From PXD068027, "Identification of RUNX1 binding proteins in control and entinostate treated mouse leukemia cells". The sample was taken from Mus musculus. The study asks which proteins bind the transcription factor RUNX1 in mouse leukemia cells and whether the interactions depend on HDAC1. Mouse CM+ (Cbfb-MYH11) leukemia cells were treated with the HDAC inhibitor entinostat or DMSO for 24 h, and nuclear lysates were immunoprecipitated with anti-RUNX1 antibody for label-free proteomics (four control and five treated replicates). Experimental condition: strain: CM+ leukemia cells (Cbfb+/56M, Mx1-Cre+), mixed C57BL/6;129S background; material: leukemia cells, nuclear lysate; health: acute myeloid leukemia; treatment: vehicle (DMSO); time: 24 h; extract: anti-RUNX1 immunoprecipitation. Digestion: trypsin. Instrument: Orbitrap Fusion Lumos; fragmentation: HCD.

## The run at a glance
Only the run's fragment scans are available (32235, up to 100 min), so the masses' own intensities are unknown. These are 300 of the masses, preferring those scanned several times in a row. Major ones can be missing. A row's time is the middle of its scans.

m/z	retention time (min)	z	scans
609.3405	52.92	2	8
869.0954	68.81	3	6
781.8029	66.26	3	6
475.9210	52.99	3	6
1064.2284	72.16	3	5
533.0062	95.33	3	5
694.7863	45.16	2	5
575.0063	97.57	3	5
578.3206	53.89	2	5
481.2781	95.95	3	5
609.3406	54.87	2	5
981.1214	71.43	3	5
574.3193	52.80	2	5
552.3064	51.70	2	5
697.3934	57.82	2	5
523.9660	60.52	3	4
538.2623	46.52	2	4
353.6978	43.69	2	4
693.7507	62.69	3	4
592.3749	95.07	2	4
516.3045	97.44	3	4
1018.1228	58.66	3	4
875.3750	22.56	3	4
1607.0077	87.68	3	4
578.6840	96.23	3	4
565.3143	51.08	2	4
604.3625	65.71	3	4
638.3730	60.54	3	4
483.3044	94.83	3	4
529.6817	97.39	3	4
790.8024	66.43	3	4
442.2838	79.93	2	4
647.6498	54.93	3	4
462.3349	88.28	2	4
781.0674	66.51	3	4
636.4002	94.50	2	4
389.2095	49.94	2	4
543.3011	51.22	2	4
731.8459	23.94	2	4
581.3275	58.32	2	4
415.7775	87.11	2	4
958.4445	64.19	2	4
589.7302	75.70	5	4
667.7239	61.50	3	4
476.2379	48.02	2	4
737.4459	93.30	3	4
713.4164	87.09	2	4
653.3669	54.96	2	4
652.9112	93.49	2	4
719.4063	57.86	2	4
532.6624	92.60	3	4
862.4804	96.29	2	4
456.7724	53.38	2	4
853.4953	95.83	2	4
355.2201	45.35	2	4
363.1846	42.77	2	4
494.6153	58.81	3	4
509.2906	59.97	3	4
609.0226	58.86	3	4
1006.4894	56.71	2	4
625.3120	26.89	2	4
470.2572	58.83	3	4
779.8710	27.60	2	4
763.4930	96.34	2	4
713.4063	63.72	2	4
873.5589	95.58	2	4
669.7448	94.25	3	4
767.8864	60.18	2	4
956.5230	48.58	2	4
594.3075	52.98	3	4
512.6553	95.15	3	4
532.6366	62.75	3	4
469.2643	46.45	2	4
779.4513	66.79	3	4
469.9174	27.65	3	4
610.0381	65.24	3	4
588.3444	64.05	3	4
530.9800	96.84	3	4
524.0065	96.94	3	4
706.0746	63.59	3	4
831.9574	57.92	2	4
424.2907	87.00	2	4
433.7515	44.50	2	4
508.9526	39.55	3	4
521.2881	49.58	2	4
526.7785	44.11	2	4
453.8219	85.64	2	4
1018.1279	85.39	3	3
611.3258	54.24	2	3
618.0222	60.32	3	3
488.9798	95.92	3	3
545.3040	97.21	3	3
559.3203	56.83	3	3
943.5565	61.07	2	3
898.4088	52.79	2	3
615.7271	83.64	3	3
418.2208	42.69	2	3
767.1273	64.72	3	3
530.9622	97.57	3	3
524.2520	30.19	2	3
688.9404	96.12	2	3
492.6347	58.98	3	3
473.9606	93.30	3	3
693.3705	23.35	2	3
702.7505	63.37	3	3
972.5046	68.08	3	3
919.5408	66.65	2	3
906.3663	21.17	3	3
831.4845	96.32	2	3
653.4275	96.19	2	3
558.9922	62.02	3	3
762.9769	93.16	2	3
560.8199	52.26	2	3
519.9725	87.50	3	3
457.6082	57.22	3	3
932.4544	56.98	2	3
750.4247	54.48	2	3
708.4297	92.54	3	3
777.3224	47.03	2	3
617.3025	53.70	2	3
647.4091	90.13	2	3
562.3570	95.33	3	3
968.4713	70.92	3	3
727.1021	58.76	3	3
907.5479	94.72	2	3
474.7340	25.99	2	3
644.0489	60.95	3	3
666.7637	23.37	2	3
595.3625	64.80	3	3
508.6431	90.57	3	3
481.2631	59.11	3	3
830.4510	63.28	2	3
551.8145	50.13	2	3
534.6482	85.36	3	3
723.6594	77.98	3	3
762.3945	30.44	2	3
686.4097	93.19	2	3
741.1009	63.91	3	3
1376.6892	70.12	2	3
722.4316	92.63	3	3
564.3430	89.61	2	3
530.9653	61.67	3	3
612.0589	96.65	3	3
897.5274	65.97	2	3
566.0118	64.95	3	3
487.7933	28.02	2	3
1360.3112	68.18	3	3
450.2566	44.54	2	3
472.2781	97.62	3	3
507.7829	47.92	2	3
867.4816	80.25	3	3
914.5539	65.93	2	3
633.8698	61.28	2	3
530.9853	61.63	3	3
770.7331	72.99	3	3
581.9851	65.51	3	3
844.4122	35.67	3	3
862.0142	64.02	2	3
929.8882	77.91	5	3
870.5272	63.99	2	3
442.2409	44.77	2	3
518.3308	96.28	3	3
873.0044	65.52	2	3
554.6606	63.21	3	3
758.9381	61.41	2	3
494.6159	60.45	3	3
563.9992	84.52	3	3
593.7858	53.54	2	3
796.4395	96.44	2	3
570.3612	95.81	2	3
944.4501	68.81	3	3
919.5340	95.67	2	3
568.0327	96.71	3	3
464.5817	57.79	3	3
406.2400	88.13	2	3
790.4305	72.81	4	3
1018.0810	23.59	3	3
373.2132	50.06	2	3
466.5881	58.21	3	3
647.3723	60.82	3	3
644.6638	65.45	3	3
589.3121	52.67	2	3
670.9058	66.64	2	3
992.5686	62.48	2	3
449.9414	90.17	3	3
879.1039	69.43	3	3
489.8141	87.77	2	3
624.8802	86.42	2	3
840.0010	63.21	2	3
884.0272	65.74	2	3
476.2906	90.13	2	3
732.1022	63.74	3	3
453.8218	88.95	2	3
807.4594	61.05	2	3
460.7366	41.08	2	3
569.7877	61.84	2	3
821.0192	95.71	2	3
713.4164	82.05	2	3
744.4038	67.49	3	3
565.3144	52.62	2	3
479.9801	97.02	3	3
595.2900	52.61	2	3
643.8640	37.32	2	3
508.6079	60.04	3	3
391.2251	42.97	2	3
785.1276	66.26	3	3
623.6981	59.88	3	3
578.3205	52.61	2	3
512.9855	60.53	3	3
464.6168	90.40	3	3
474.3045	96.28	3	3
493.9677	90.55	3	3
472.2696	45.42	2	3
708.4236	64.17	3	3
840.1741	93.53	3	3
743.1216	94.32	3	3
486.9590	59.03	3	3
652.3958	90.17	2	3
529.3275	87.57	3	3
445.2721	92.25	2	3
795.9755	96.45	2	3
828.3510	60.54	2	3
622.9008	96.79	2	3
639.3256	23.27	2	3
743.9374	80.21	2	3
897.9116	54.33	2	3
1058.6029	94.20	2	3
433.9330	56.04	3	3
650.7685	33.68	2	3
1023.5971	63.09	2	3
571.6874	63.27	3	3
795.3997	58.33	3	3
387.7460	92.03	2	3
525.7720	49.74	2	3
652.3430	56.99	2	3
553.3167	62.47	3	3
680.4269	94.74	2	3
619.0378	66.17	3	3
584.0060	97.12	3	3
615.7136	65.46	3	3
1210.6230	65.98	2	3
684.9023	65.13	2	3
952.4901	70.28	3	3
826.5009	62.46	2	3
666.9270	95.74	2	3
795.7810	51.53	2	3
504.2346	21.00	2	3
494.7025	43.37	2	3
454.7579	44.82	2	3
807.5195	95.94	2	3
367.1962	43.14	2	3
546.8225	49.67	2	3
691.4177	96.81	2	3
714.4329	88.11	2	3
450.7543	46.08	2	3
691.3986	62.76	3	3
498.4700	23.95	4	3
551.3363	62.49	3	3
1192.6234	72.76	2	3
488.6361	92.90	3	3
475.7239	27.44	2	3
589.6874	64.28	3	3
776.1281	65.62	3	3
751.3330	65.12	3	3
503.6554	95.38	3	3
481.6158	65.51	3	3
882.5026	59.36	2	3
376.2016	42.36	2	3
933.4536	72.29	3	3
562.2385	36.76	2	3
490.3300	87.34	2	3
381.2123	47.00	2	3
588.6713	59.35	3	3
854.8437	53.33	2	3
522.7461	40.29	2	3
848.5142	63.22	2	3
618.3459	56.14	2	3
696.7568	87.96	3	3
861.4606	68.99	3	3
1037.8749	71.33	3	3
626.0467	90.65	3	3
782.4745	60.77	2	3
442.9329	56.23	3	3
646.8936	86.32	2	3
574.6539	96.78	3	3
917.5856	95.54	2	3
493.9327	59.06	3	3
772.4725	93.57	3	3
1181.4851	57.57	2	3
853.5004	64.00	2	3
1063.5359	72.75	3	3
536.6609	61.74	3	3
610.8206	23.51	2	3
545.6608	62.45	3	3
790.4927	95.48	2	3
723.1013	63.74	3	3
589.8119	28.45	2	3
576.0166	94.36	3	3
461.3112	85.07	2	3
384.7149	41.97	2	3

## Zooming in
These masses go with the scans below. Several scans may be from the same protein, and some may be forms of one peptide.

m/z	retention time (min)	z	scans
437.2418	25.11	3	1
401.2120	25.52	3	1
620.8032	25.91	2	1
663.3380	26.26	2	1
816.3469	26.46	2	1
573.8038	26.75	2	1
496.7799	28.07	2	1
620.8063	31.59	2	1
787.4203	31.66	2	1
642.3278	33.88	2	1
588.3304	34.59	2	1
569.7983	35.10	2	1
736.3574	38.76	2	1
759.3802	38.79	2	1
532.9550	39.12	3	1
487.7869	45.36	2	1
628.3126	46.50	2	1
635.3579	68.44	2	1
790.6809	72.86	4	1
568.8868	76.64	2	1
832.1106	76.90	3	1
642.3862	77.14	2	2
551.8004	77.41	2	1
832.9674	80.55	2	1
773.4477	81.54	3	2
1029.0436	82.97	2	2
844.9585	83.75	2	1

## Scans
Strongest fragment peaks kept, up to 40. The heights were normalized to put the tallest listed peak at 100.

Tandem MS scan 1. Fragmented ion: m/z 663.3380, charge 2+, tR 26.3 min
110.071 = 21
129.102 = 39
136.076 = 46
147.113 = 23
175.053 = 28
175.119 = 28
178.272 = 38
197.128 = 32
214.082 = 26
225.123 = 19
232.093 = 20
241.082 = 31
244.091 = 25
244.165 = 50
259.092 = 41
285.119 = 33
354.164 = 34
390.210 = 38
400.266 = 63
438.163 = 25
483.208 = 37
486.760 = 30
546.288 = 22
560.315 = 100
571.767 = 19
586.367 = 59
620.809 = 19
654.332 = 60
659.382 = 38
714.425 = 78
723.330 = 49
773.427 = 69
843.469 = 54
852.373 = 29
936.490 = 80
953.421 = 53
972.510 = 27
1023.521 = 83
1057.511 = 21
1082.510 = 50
Fragment ions: 147.113 y1 +K, 244.165 y2 +P, 400.266 y3 +R, 586.367 y5 +SV, 714.425 y6 +Q, 843.469 y7 +E, 972.510 y8 +E, 486.760 y8^2, 225.123 b2 +(-17.03)-QL, 354.164 b3 +E, 483.208 b4 +E, 1082.510 b9, 129.102 y1-18, 197.128 a2, 654.332 prec-18^2
Proposed sequence: (-17.03)-QLEEEQSVRPK [secure, 99%]
Source protein: G2/mitotic-specific cyclin-B1 (Ccnb1, P24860)

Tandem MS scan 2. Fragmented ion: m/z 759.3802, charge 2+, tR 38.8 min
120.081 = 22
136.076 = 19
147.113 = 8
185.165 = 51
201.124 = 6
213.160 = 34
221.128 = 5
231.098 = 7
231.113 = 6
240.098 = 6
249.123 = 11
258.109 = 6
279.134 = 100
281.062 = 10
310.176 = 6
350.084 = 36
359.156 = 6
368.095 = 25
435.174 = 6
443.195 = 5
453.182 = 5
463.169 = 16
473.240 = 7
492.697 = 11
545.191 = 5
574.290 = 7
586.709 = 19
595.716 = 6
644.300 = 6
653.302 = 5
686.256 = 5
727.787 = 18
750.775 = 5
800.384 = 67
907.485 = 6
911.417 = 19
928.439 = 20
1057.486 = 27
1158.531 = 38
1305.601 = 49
Fragment ions: 147.113 y1 +K, 310.176 y2 +Y, 473.240 y3 +Y, 574.290 y4 +T, 800.384 y6 +PE, 928.439 y7 +Q, 1057.486 y8 +E, 1158.531 y9 +T, 1305.601 y10 +F, 653.302 y10^2, 213.160 b2 +VL, 911.417 y7-17, 644.300 y10-18^2, 185.165 a2, 221.128 internal-FT-28, 231.098 internal-TE, 231.113 internal-FT-18, 240.098 internal-EQ-18, 249.123 internal-FT, 258.109 internal-EQ, 359.156 internal-TEQ, 120.081 imm(F), 136.076 imm(Y)
Proposed sequence: VLFTEQPETYYK [secure, 99%]
Source protein: Integrator complex subunit 1 (Ints1, Q6P4S8)

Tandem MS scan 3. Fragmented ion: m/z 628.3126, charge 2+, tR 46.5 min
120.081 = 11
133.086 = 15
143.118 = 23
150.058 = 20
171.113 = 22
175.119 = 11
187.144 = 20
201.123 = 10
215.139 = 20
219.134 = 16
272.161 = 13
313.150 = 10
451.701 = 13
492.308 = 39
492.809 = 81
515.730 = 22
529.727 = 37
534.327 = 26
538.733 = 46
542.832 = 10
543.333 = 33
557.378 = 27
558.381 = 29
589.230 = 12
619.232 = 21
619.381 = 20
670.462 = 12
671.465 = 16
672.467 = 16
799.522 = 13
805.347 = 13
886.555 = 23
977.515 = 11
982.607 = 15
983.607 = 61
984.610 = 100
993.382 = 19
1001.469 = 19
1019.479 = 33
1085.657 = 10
Fragment ions: 219.134 y2 +IS, 201.123 y2-18, 805.347 b9-18, 1019.479 b11-18, 120.081 imm(F)
Proposed sequence: GSGSGTQFTLTIS [uncertain, 60%]; else anything else [uncertain, 40%]

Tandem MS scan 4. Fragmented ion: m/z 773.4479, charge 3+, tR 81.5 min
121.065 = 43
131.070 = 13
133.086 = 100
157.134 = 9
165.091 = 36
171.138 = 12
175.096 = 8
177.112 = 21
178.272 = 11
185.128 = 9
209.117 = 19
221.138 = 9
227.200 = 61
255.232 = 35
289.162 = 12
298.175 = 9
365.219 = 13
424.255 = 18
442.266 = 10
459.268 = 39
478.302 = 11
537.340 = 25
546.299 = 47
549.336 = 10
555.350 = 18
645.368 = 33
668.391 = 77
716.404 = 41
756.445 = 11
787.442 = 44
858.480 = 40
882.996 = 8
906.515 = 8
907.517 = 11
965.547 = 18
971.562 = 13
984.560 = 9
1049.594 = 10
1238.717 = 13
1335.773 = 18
Fragment ions: 289.162 y3 +GGR, 459.268 y5 +GL, 546.299 y6 +S, 645.368 y7 +V, 716.404 y8 +A, 787.442 y9 +A, 858.480 y10 +A, 971.562 y11 +L, 1238.717 y14 +PGL, 1335.773 y15 +P, 668.391 y15^2, 185.128 b2 +AL, 442.266 b5 +LGS, 555.350 b6 +I, 424.255 b5-18, 537.340 b6-18, 965.547 b10-18, 157.134 a2, 298.175 internal-SIP, 365.219 internal-PPGL, 478.302 internal-PPGLL, 549.336 internal-PPGLLA
Proposed sequence: ALLGSIPSLMPPGLLAAAVSGLGGR [secure, 99%]
Source protein: Interferon regulatory factor 2-binding protein 1 (Irf2bp1, Q8R3Y8)

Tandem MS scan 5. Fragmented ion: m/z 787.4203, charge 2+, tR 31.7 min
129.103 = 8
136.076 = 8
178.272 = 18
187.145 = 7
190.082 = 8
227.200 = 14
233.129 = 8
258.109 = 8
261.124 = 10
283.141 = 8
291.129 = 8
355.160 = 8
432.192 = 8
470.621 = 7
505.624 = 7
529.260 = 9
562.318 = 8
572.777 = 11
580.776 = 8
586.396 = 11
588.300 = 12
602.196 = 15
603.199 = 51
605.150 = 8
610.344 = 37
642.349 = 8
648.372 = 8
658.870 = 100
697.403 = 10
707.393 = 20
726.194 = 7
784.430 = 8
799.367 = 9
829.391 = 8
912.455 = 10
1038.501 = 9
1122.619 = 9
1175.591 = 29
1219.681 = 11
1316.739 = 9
Fragment ions: 697.403 y6, 784.430 y7 +S, 1122.619 y10 +PLQ, 1219.681 y11 +P, 610.344 y11^2, 1316.739 y12 +P, 658.870 y12^2, 258.109 b2 +EQ, 355.160 b3 +P
Proposed sequence: EQPPPLQSPPQSLR [probable, 90%]
Source protein: Mitotic deacetylase associated SANT domain protein (Mideas, E9Q2I4)

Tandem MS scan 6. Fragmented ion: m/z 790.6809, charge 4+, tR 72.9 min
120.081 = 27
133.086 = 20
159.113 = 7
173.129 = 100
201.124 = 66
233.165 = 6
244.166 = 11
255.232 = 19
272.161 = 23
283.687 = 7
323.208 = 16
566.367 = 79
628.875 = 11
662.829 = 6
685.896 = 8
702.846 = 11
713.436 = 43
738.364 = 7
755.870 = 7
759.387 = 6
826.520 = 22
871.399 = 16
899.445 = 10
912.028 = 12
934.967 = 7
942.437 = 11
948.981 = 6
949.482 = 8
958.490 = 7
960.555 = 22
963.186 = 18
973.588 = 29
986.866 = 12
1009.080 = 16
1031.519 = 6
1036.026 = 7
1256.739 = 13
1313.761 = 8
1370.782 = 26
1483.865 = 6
Fragment ions: 244.166 y2 +PK, 566.367 y5 +PPK, 283.687 y5^2, 713.436 y6 +F, 826.520 y7 +I, 973.588 y8 +F, 1256.739 y11 +PSV, 628.875 y11^2, 1313.761 y12 +G, 1370.782 y13 +G, 685.896 y13^2, 1483.865 y14 +L, 323.208 internal-PKP, 120.081 imm(F)
Proposed sequence: IPKPSTPPGSSC[+45.9877]PPGNILGGPSVFIFPPKPK [probable, 90%]
Source protein: Ig gamma-3 chain C region (P03987)

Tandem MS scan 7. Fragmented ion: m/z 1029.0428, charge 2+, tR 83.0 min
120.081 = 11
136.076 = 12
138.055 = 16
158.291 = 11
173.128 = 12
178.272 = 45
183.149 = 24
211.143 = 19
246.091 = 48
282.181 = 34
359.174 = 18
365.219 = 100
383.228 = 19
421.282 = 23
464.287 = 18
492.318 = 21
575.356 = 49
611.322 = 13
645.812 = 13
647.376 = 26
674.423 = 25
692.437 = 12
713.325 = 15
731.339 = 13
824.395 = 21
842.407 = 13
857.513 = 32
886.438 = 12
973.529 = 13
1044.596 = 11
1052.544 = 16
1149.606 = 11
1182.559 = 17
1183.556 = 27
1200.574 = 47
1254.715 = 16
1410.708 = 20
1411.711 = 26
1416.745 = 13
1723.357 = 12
Fragment ions: 647.376 y6, 857.513 y8 +PL, 246.091 b2 +MN, 359.174 b3 +I, 731.339 b7, 1200.574 b11, 1410.708 b13 +PL, 713.325 b7-18, 1182.559 b11-18, 282.181 internal-PLA, 383.228 internal-PLAT, 421.282 internal-PLPL, 492.318 internal-PLPLA, 120.081 imm(F), 1411.711 b13 iso1
Proposed sequence: MNIPSTSPWSVPLPLATVF [probable, 90%]
Source protein: Nuclear pore complex protein Nup98-Nup96 (Nup98, Q6PFD9)

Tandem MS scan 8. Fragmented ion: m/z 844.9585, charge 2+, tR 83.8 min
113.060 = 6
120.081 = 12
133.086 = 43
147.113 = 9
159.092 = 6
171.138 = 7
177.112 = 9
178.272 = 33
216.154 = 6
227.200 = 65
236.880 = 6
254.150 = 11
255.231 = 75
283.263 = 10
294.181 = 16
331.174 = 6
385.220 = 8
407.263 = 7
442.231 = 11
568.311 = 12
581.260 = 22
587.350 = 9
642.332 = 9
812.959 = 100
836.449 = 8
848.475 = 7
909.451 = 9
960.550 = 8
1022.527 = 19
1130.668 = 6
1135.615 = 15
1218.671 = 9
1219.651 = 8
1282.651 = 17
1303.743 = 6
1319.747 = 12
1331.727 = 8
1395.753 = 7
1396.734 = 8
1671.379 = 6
Fragment ions: 147.113 y1 +K, 294.181 y2 +F, 407.263 y3 +I, 385.220 b3 +RLD, 909.451 b7, 1022.527 b8 +L, 1135.615 b9 +L, 568.311 b9^2, 1282.651 b10 +M(+15.99), 812.959 prec-64^2, 836.449 prec-17^2, 120.081 imm(F)
Proposed sequence: RLDFTEFLLM(+15.99)IFK [secure, 98%]
Source protein: Filaggrin-2 (FLG2, Q5D862, Homo sapiens), a common contaminant

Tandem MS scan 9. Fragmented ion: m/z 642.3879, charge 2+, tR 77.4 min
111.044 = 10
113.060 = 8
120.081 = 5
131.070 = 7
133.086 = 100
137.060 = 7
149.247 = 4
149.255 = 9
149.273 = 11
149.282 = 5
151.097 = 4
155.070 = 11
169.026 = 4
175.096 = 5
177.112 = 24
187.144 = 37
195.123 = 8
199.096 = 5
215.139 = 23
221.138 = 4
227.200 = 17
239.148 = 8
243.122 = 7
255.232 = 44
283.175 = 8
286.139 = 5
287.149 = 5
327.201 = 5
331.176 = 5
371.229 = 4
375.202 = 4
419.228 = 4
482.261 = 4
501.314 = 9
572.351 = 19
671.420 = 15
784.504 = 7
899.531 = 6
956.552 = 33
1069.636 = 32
Fragment ions: 501.314 y5, 572.351 y6 +A, 671.420 y7 +V, 784.504 y8 +L, 899.531 y9 +D, 956.552 y10 +G, 1069.636 y11 +I, 215.139 b2 +TI, 482.261 b5-18, 187.144 a2, 286.139 internal-IGD, 327.201 internal-GLVG
Proposed sequence: TIIGDLVAGLVGR [secure, 99%]
Source protein: Nucleolar protein 11 (Nol11, Q8BJW5)

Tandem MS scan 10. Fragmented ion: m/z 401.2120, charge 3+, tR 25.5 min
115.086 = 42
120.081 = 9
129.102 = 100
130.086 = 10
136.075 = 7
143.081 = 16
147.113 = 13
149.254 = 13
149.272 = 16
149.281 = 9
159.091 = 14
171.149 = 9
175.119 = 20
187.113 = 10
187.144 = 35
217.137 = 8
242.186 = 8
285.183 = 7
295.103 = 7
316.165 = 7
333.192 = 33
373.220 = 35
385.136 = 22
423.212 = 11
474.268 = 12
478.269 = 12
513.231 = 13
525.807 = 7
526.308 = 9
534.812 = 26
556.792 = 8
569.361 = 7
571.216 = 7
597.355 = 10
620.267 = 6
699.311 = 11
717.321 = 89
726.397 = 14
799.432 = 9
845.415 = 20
Fragment ions: 147.113 y1 +K, 333.192 y2 +W, 620.267 y5 +GDD, 717.321 y6 +P, 845.415 y7 +K, 423.212 y7^2, 143.081 b2 +AA, 129.102 y1-18, 130.086 y1-17, 316.165 y2-17, 699.311 y6-18, 556.792 y10-18^2, 115.086 a2, 385.136 internal-PGDD, 571.216 internal-PGDDW, 159.091 imm(W)
Proposed sequence: AATIKPGDDWK [secure, 99%]
Source protein: Probable ATP-dependent RNA helicase DDX6 (Ddx6, P54823)

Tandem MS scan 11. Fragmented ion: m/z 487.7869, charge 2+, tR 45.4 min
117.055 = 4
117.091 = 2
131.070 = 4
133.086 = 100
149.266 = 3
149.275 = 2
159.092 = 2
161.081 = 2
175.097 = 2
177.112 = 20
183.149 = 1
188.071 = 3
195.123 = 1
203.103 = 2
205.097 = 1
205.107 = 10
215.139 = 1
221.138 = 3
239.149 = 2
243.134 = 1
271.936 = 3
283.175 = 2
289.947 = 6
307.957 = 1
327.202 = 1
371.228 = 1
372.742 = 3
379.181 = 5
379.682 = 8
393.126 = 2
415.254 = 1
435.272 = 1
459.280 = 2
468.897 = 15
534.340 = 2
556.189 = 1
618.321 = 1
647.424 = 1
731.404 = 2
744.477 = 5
Fragment ions: 435.272 y3 +LFR, 534.340 y4 +V, 647.424 y5 +L, 744.477 y6 +P, 372.742 y6^2, 203.103 a2
Proposed sequence: TEPLVLFR [probable, 90%]
Source protein: Nucleolar protein 11 (Nol11, Q8BJW5)

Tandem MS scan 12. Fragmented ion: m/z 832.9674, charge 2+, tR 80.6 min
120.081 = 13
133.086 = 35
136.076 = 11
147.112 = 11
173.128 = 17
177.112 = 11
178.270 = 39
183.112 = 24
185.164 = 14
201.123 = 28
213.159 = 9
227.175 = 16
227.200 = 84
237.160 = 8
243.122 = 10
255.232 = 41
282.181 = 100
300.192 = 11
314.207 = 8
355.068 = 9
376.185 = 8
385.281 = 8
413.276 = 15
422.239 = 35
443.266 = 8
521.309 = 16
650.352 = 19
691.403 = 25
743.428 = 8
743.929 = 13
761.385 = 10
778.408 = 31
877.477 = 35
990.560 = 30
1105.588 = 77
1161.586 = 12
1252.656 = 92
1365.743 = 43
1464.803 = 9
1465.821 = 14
Fragment ions: 147.112 y1 +K, 422.239 y3 +FQ, 521.309 y4 +V, 650.352 y5 +E, 778.408 y6 +Q, 877.477 y7 +V, 990.560 y8 +L, 1105.588 y9 +D, 1252.656 y10 +F, 1365.743 y11 +L, 1464.803 y12 +V, 201.123 b2 +VT, 300.192 b3 +V, 413.276 b4 +L, 761.385 y6-17, 183.112 b2-18, 282.181 b3-18, 173.128 a2, 385.281 a4, 185.164 internal-VL-28, 213.159 internal-VL, 314.207 internal-TVL, 376.185 internal-LFD, 120.081 imm(F)
Proposed sequence: VTVLFDLVQEVFQK [secure, 99%]
Source protein: Condensin-2 complex subunit G2 (Ncapg2, Q6DFV1)

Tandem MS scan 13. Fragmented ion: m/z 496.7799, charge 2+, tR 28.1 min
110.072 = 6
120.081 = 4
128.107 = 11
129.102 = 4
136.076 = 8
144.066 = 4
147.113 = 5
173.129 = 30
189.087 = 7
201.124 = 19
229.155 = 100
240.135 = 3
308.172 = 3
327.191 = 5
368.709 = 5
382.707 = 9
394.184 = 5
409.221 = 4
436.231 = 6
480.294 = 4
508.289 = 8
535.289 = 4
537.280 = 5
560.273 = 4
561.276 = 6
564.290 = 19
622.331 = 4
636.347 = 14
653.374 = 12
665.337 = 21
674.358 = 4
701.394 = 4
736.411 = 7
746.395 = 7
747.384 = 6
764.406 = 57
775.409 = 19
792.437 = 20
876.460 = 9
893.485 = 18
Fragment ions: 229.155 y2 +PL, 622.331 y5 +HQQ, 792.437 y7 +GL, 893.485 y8 +T, 201.124 b2 +VT, 508.289 b5 +GLH, 636.347 b6 +Q, 764.406 b7 +Q, 382.707 b7^2, 775.409 y7-17, 876.460 y8-17, 240.135 b3-18, 746.395 b7-18, 747.384 b7-17, 173.129 a2, 480.294 a5, 736.411 a7, 308.172 internal-GLH, 394.184 internal-HQQ, 409.221 internal-TGLH, 436.231 internal-GLHQ, 110.072 imm(H)
Proposed sequence: VTGLHQQPL [secure, 99%]
Source protein: Leucine-rich repeat-containing protein 59 (Lrrc59, Q922Q8)

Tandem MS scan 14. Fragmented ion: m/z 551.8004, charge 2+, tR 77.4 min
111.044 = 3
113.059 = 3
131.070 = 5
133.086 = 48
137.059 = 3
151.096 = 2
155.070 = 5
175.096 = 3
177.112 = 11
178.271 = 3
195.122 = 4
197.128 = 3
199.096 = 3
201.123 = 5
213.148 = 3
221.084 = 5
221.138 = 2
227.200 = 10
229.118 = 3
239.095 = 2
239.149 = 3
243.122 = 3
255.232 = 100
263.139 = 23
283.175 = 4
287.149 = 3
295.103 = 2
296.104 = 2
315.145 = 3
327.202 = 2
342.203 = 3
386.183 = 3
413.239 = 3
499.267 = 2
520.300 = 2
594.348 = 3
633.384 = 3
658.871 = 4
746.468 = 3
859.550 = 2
Fragment ions: 263.139 y2 +PF, 229.118 b2 +DL, 342.203 b3 +I, 413.239 b4 +A, 201.123 a2
Proposed sequence: DLIAWQIPF [uncertain, 45%]; else anything else [uncertain, 55%]
Source protein: Dedicator of cytokinesis protein 2 (Dock2, Q8C3J5) (or a close relative), if the peptide is right

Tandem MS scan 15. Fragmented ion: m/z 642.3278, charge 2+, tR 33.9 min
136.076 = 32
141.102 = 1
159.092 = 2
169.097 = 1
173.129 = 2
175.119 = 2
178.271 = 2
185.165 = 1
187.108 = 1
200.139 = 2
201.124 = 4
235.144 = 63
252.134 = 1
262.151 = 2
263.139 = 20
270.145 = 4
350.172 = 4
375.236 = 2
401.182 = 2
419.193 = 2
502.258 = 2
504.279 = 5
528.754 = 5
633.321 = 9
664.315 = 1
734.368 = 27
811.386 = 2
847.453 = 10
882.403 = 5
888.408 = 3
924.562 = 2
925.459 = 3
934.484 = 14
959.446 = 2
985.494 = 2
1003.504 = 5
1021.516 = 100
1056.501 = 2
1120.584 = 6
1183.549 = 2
Fragment ions: 175.119 y1 +R, 262.151 y2 +S, 375.236 y3 +I, 504.279 y4 +E, 633.321 y5 +E, 734.368 y6 +T, 847.453 y7 +L, 934.484 y8 +S, 1021.516 y9 +S, 1120.584 y10 +V, 263.139 b2 +YV, 350.172 b3 +S, 1003.504 y9-18, 502.258 y9-18^2, 419.193 b4-18, 235.144 a2, 169.097 internal-VS-18, 173.129 internal-SL-28, 187.108 internal-VS, 201.124 internal-SL, 136.076 imm(Y)
Proposed sequence: YVSSLTEEISR [secure, 99%]
Source protein: Protein ERGIC-53 (Lman1, Q9D0F3)

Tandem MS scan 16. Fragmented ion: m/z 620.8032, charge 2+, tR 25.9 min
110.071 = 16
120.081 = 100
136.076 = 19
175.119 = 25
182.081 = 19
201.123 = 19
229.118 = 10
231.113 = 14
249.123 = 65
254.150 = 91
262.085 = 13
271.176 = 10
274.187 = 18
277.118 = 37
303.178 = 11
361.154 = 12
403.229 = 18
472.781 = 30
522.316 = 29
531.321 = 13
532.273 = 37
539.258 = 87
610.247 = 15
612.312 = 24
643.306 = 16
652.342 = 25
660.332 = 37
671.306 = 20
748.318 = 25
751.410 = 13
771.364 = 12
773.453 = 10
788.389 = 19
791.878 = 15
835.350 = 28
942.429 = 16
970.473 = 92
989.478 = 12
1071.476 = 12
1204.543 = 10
Fragment ions: 539.258 y5, 652.342 y6 +I, 751.410 y7 +V, 229.118 b2 +VE, 201.123 a2, 110.071 imm(H)
Proposed sequence: VENM(+15.99)VIPTQGH [favoured, 80%]; else anything else [outside chance, 20%]
Source protein: Protein ERGIC-53 (Lman1, Q9D0F3), if the peptide is right

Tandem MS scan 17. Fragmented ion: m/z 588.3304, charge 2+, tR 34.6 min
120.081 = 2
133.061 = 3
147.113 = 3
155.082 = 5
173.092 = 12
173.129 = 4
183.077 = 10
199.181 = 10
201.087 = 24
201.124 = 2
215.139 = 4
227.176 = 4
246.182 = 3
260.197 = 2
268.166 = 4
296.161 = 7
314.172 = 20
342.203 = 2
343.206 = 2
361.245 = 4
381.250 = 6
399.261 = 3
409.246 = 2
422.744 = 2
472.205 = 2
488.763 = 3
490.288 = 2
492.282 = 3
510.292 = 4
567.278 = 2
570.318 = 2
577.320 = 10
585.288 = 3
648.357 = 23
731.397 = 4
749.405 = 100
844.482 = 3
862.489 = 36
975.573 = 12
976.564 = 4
Fragment ions: 147.113 y1 +K, 260.197 y2 +L, 361.245 y3 +T, 490.288 y4 +E, 577.320 y5 +S, 648.357 y6 +A, 749.405 y7 +T, 862.489 y8 +I, 975.573 y9 +L, 201.087 b2 +EA, 314.172 b3 +L, 731.397 y7-18, 844.482 y8-18, 422.744 y8-18^2, 183.077 b2-18, 296.161 b3-18, 409.246 b4-18, 510.292 b5-18, 173.092 a2, 199.181 internal-LI-28, 215.139 internal-IT, 227.176 internal-LI, 399.261 internal-ALIT
Proposed sequence: EALITASETLK [secure, 99%]
Source protein: Structural maintenance of chromosomes protein 4 (Smc4, Q8CG47)

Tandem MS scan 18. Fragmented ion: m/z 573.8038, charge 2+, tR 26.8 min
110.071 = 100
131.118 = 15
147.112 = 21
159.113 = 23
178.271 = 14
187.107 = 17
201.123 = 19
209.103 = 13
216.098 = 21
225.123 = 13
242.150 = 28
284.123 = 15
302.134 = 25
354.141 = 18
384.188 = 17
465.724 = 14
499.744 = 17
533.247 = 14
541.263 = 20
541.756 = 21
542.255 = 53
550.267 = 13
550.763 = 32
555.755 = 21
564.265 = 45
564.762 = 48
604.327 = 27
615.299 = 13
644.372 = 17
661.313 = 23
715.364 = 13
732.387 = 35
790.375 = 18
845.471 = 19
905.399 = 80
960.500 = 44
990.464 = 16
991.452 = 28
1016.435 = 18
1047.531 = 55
Fragment ions: 147.112 y1 +K, 604.327 y5, 732.387 y6 +Q, 845.471 y7 +I, 960.500 y8 +D, 1047.531 y9 +S, 187.107 b2 +VS, 302.134 b3 +D, 715.364 y6-17, 284.123 b3-18, 159.113 a2
Proposed sequence: VSDIQSQLEK [secure, 99%]
Source protein: ATP-dependent RNA helicase DDX18 (Ddx18, Q8K363)

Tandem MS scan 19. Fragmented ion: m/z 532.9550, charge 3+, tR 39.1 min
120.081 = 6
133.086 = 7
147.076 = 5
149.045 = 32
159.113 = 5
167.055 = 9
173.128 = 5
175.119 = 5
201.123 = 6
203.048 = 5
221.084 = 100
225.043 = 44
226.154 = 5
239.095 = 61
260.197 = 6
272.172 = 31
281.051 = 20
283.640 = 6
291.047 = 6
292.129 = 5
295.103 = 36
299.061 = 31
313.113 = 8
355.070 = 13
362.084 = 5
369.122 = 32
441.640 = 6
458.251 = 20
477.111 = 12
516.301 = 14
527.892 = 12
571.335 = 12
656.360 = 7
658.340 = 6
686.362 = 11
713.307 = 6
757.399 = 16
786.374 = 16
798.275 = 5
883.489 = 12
Fragment ions: 260.197 y2 +LK, 658.340 y6, 883.489 y8 +PK, 656.360 y12^2
Proposed sequence: GDLDISIPKPEGDLK [probable, 90%]
Source protein: AHNAK nucleoprotein (Ahnak, E9Q616)

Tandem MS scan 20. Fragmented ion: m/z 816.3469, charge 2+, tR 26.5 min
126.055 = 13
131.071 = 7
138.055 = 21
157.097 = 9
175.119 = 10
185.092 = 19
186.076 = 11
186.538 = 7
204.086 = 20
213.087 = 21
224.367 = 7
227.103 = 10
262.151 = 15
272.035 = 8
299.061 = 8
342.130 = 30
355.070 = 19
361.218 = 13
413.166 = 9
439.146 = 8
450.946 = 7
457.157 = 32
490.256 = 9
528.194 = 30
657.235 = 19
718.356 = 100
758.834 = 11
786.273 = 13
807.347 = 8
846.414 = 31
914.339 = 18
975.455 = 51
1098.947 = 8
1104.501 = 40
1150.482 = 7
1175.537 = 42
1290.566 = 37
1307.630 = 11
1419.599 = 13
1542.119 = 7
Fragment ions: 175.119 y1 +R, 262.151 y2 +S, 361.218 y3 +V, 718.356 y6 +PME, 846.414 y7 +Q, 975.455 y8 +E, 1104.501 y9 +E, 1175.537 y10 +A, 1290.566 y11 +D, 1419.599 y12 +E, 758.834 y13^2 +P, 213.087 b2 +DP, 342.130 b3 +E, 457.157 b4 +D, 528.194 b5 +A, 657.235 b6 +E, 786.273 b7 +E, 914.339 b8 +Q, 439.146 b4-18, 185.092 a2, 807.347 prec-18^2, 227.103 internal-PE, 413.166 internal-PEDA
Proposed sequence: DPEDAEEQPMEVSR [secure, 99%]
Source protein: Condensin-2 complex subunit H2 (Ncaph2, Q8BSP2)

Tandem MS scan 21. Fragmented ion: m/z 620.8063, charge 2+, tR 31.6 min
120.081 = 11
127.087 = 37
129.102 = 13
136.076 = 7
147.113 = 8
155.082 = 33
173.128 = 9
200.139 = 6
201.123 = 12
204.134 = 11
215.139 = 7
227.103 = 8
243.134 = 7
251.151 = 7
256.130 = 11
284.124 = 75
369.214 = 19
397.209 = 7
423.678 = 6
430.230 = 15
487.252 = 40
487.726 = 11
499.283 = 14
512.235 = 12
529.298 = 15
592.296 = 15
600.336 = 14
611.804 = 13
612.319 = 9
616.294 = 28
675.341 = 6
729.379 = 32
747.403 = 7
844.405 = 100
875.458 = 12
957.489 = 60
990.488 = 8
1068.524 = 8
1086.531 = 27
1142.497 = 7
Fragment ions: 147.113 y1 +K, 204.134 y2 +G, 430.230 y4 +PE, 487.252 y5 +G, 616.294 y6 +E, 729.379 y7 +I, 844.405 y8 +D, 957.489 y9 +I, 1086.531 y10 +E, 592.296 y11^2 +P, 155.082 b2 +GP, 284.124 b3 +E, 397.209 b4 +I, 512.235 b5 +D, 129.102 y1-18, 1068.524 y10-18, 127.087 a2, 256.130 a3, 369.214 a4, 611.804 prec-18^2, 215.139 internal-EI-28, 227.103 internal-PE, 243.134 internal-EI
Proposed sequence: GPEIDIEGPEGK [secure, 99%]
Source protein: AHNAK nucleoprotein (Ahnak, E9Q616)

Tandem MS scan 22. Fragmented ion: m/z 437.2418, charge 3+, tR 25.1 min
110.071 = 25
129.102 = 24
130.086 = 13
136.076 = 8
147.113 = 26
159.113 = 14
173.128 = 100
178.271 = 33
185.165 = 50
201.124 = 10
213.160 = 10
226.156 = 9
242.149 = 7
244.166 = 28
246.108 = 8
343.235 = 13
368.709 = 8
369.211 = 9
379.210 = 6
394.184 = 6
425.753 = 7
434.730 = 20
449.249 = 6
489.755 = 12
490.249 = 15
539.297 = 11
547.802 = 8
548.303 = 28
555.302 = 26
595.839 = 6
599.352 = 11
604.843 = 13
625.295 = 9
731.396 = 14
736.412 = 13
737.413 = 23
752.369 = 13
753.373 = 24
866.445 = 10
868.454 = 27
Fragment ions: 147.113 y1 +K, 244.166 y2 +P, 731.396 y7, 868.454 y8 +H, 434.730 y8^2, 555.302 y10^2 +LQ, 201.124 b2 +TV, 129.102 y1-18, 130.086 y1-17, 226.156 y2-18, 490.249 y9-17^2, 173.128 a2, 185.165 internal-VL-28, 213.160 internal-VL, 242.149 internal-LQ, 379.210 internal-LQH, 110.071 imm(H)
Proposed sequence: TVLQHSSELAPK [secure, 99%]
Source protein: Integrator complex subunit 1 (Ints1, Q6P4S8)

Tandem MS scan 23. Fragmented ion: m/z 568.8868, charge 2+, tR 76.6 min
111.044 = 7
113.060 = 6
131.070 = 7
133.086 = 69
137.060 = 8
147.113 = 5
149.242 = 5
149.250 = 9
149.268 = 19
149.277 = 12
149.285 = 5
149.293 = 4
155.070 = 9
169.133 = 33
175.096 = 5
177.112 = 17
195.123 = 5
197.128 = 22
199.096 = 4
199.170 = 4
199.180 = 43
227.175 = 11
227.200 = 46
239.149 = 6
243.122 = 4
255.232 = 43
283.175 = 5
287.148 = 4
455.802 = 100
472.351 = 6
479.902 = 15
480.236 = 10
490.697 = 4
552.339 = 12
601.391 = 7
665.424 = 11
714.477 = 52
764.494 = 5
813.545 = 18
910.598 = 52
Fragment ions: 147.113 y1 +K, 472.351 y4 +LIV, 601.391 y5 +E, 714.477 y6 +I, 813.545 y7 +V, 910.598 y8 +P, 455.802 y8^2, 227.175 b2 +LI, 665.424 b6, 199.180 a2, 169.133 internal-PV-28, 197.128 internal-PV, 552.339 internal-PVIEL
Proposed sequence: LIPVIELIVK [secure, 99%]
Source protein: ATP-dependent RNA helicase DDX18 (Ddx18, Q8K363)

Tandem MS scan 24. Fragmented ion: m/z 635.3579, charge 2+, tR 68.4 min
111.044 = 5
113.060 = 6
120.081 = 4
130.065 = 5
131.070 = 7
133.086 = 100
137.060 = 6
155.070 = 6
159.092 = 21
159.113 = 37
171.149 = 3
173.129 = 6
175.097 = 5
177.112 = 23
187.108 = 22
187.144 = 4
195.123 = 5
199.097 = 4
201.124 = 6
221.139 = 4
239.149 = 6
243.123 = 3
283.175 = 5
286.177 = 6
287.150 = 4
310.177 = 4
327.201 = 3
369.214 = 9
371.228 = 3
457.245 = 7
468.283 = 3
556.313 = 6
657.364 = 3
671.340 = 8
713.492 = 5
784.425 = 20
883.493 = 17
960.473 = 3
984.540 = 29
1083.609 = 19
Fragment ions: 310.177 y2 +YK, 457.245 y3 +F, 556.313 y4 +V, 671.340 y5 +D, 784.425 y6 +I, 883.493 y7 +V, 984.540 y8 +T, 1083.609 y9 +V, 187.108 b2 +SV, 286.177 b3 +V, 369.214 b4-18, 468.283 b5-18, 159.113 a2, 173.129 internal-VT-28, 201.124 internal-VT, 120.081 imm(F)
Proposed sequence: SVVTVIDVFYK [secure, 99%]
Source protein: Filaggrin-2 (FLG2, Q5D862, Homo sapiens), a common contaminant

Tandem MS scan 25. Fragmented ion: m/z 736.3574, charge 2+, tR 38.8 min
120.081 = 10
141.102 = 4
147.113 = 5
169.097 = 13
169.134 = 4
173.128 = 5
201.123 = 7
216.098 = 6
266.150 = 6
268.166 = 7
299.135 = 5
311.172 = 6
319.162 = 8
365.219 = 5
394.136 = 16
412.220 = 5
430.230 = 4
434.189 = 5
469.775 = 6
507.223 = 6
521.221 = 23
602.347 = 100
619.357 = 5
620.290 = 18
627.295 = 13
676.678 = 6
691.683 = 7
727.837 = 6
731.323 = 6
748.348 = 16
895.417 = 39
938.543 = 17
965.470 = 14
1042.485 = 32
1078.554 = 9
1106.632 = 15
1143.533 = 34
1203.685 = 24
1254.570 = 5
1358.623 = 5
Fragment ions: 147.113 y1 +K, 319.162 y3 +GD, 434.189 y4 +D, 521.221 y5 +S, 620.290 y6 +V, 748.348 y7 +Q, 895.417 y8 +F, 1042.485 y9 +F, 1143.533 y10 +T, 1358.623 y12 +SQ, 201.123 b2 +LS, 430.230 b4 +QT, 731.323 y7-17, 1254.570 y11-17, 627.295 y11-18^2, 311.172 b3-18, 412.220 b4-18, 173.128 a2, 727.837 prec-17^2, 216.098 internal-SQ, 120.081 imm(F)
Proposed sequence: LSQTFFQVSDGDK [secure, 99%]
Source protein: Dedicator of cytokinesis protein 2 (Dock2, Q8C3J5)

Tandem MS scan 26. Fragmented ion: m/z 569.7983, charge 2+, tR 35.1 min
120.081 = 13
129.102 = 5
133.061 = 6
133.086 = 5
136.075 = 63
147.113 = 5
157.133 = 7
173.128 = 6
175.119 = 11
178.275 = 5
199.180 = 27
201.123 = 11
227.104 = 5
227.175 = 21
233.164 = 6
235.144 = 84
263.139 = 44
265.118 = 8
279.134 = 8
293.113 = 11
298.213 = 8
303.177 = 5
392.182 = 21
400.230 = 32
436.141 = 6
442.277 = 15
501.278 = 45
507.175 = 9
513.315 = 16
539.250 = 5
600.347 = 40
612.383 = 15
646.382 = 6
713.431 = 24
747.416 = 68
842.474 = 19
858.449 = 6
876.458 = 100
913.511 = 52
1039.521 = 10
Fragment ions: 175.119 y1 +R, 303.177 y3 +GA, 400.230 y4 +P, 501.278 y5 +T, 600.347 y6 +V, 747.416 y7 +F, 876.458 y8 +E, 1039.521 y9 +Y, 263.139 b2 +VY, 392.182 b3 +E, 539.250 b4 +F, 858.449 y8-18, 235.144 a2, 173.128 internal-VT-28, 201.123 internal-VT, 265.118 internal-YE-28, 293.113 internal-YE, 120.081 imm(F), 136.075 imm(Y)
Proposed sequence: VYEFVTPGAR [secure, 99%]
Source protein: Interferon regulatory factor 3 (Irf3, P70671)

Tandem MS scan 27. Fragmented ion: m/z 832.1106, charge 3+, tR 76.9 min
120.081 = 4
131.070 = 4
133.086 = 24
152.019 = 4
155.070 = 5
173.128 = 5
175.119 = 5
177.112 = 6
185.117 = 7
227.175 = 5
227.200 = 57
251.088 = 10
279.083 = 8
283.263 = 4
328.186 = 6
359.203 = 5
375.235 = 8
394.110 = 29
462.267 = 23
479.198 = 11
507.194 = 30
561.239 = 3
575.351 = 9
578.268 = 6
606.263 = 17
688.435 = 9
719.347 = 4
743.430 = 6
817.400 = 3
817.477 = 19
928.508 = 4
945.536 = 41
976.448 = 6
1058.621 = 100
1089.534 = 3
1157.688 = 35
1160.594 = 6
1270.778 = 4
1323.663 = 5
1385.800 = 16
Fragment ions: 175.119 y1 +R, 375.235 y3 +TV, 462.267 y4 +S, 575.351 y5 +I, 688.435 y6 +L, 817.477 y7 +E, 945.536 y8 +Q, 1058.621 y9 +I, 1157.688 y10 +V, 1270.778 y11 +L, 1385.800 y12 +D, 928.508 y8-17, 177.112 b3-18^2, 227.175 internal-LI, 328.186 internal-VDL
Proposed sequence: LKEPC[+45.9877]LKC[+45.9877]VDLVIQELISTVR picked at isotope +3 [probable, 90%]
Source protein: Dynamin-2 (Dnm2, P39054)

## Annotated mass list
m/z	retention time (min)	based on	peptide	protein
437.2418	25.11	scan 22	TVLQHSSELAPK	Ints1
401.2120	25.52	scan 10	AATIKPGDDWK	Ddx6
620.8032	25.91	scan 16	VENM(+15.99)VIPTQGH (uncertain)	Lman1, if the peptide is right
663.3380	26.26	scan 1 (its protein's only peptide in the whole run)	(-17.03)-QLEEEQSVRPK	Ccnb1 (rests on one peptide)
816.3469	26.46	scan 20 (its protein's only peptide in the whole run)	DPEDAEEQPMEVSR	Ncaph2 (rests on one peptide)
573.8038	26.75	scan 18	VSDIQSQLEK	Ddx18
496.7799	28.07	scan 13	VTGLHQQPL	Lrrc59
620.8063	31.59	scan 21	GPEIDIEGPEGK	Ahnak
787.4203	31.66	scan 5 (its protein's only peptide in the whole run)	EQPPPLQSPPQSLR	Mideas (rests on one peptide)
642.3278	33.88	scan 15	YVSSLTEEISR	Lman1
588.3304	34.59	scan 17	EALITASETLK	Smc4
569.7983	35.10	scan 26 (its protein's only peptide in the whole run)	VYEFVTPGAR	Irf3 (rests on one peptide)
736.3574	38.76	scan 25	LSQTFFQVSDGDK	Dock2
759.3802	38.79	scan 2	VLFTEQPETYYK	Ints1
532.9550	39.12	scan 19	GDLDISIPKPEGDLK	Ahnak
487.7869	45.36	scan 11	TEPLVLFR	Nol11
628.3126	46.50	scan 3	GSGSGTQFTLTIS (uncertain)	-
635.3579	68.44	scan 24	SVVTVIDVFYK	FLG2 of Homo sapiens, a contaminant
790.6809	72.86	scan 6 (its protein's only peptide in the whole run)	IPKPSTPPGSSC[+45.9877]PPGNILGGPSVFIFPPKPK	Ig gamma-3 chain C region (P03987) (rests on one peptide)
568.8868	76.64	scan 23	LIPVIELIVK	Ddx18
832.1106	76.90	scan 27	LKEPC[+45.9877]LKC[+45.9877]VDLVIQELISTVR picked at isotope +3	Dnm2
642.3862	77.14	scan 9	TIIGDLVAGLVGR	Nol11
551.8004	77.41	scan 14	DLIAWQIPF (only a guess)	Dock2 (or a close relative), if the peptide is right
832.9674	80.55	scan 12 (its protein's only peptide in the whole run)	VTVLFDLVQEVFQK	Ncapg2 (rests on one peptide)
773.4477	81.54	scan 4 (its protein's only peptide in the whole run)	ALLGSIPSLMPPGLLAAAVSGLGGR	Irf2bp1 (rests on one peptide)
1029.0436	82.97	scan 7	MNIPSTSPWSVPLPLATVF	Nup98
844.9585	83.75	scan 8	RLDFTEFLLM(+15.99)IFK	FLG2 of Homo sapiens, a contaminant

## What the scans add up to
- Scans 2 and 22: 2 peptides of Integrator complex subunit 1 (Ints1, Q6P4S8). These scans cover residues 466-477 and 617-628 of its 2195 residues.
- Scans 8 and 24: 2 peptides of Filaggrin-2 (FLG2, Q5D862, Homo sapiens), a common contaminant. These scans cover residues 7-17 and 68-80 of its 2391 residues.
- Scans 9 and 11: 2 peptides of Nucleolar protein 11 (Nol11, Q8BJW5). These scans cover residues 118-125 and 429-441 of its 723 residues.
- Scans 18 and 23: 2 peptides of ATP-dependent RNA helicase DDX18 (Ddx18, Q8K363). These scans cover residues 224-233 and 548-557 of its 660 residues.
- Scans 19 and 21: 2 peptides of AHNAK nucleoprotein (Ahnak, E9Q616). These scans cover residues 4268-4279 and 4313-4327 of its 5656 residues.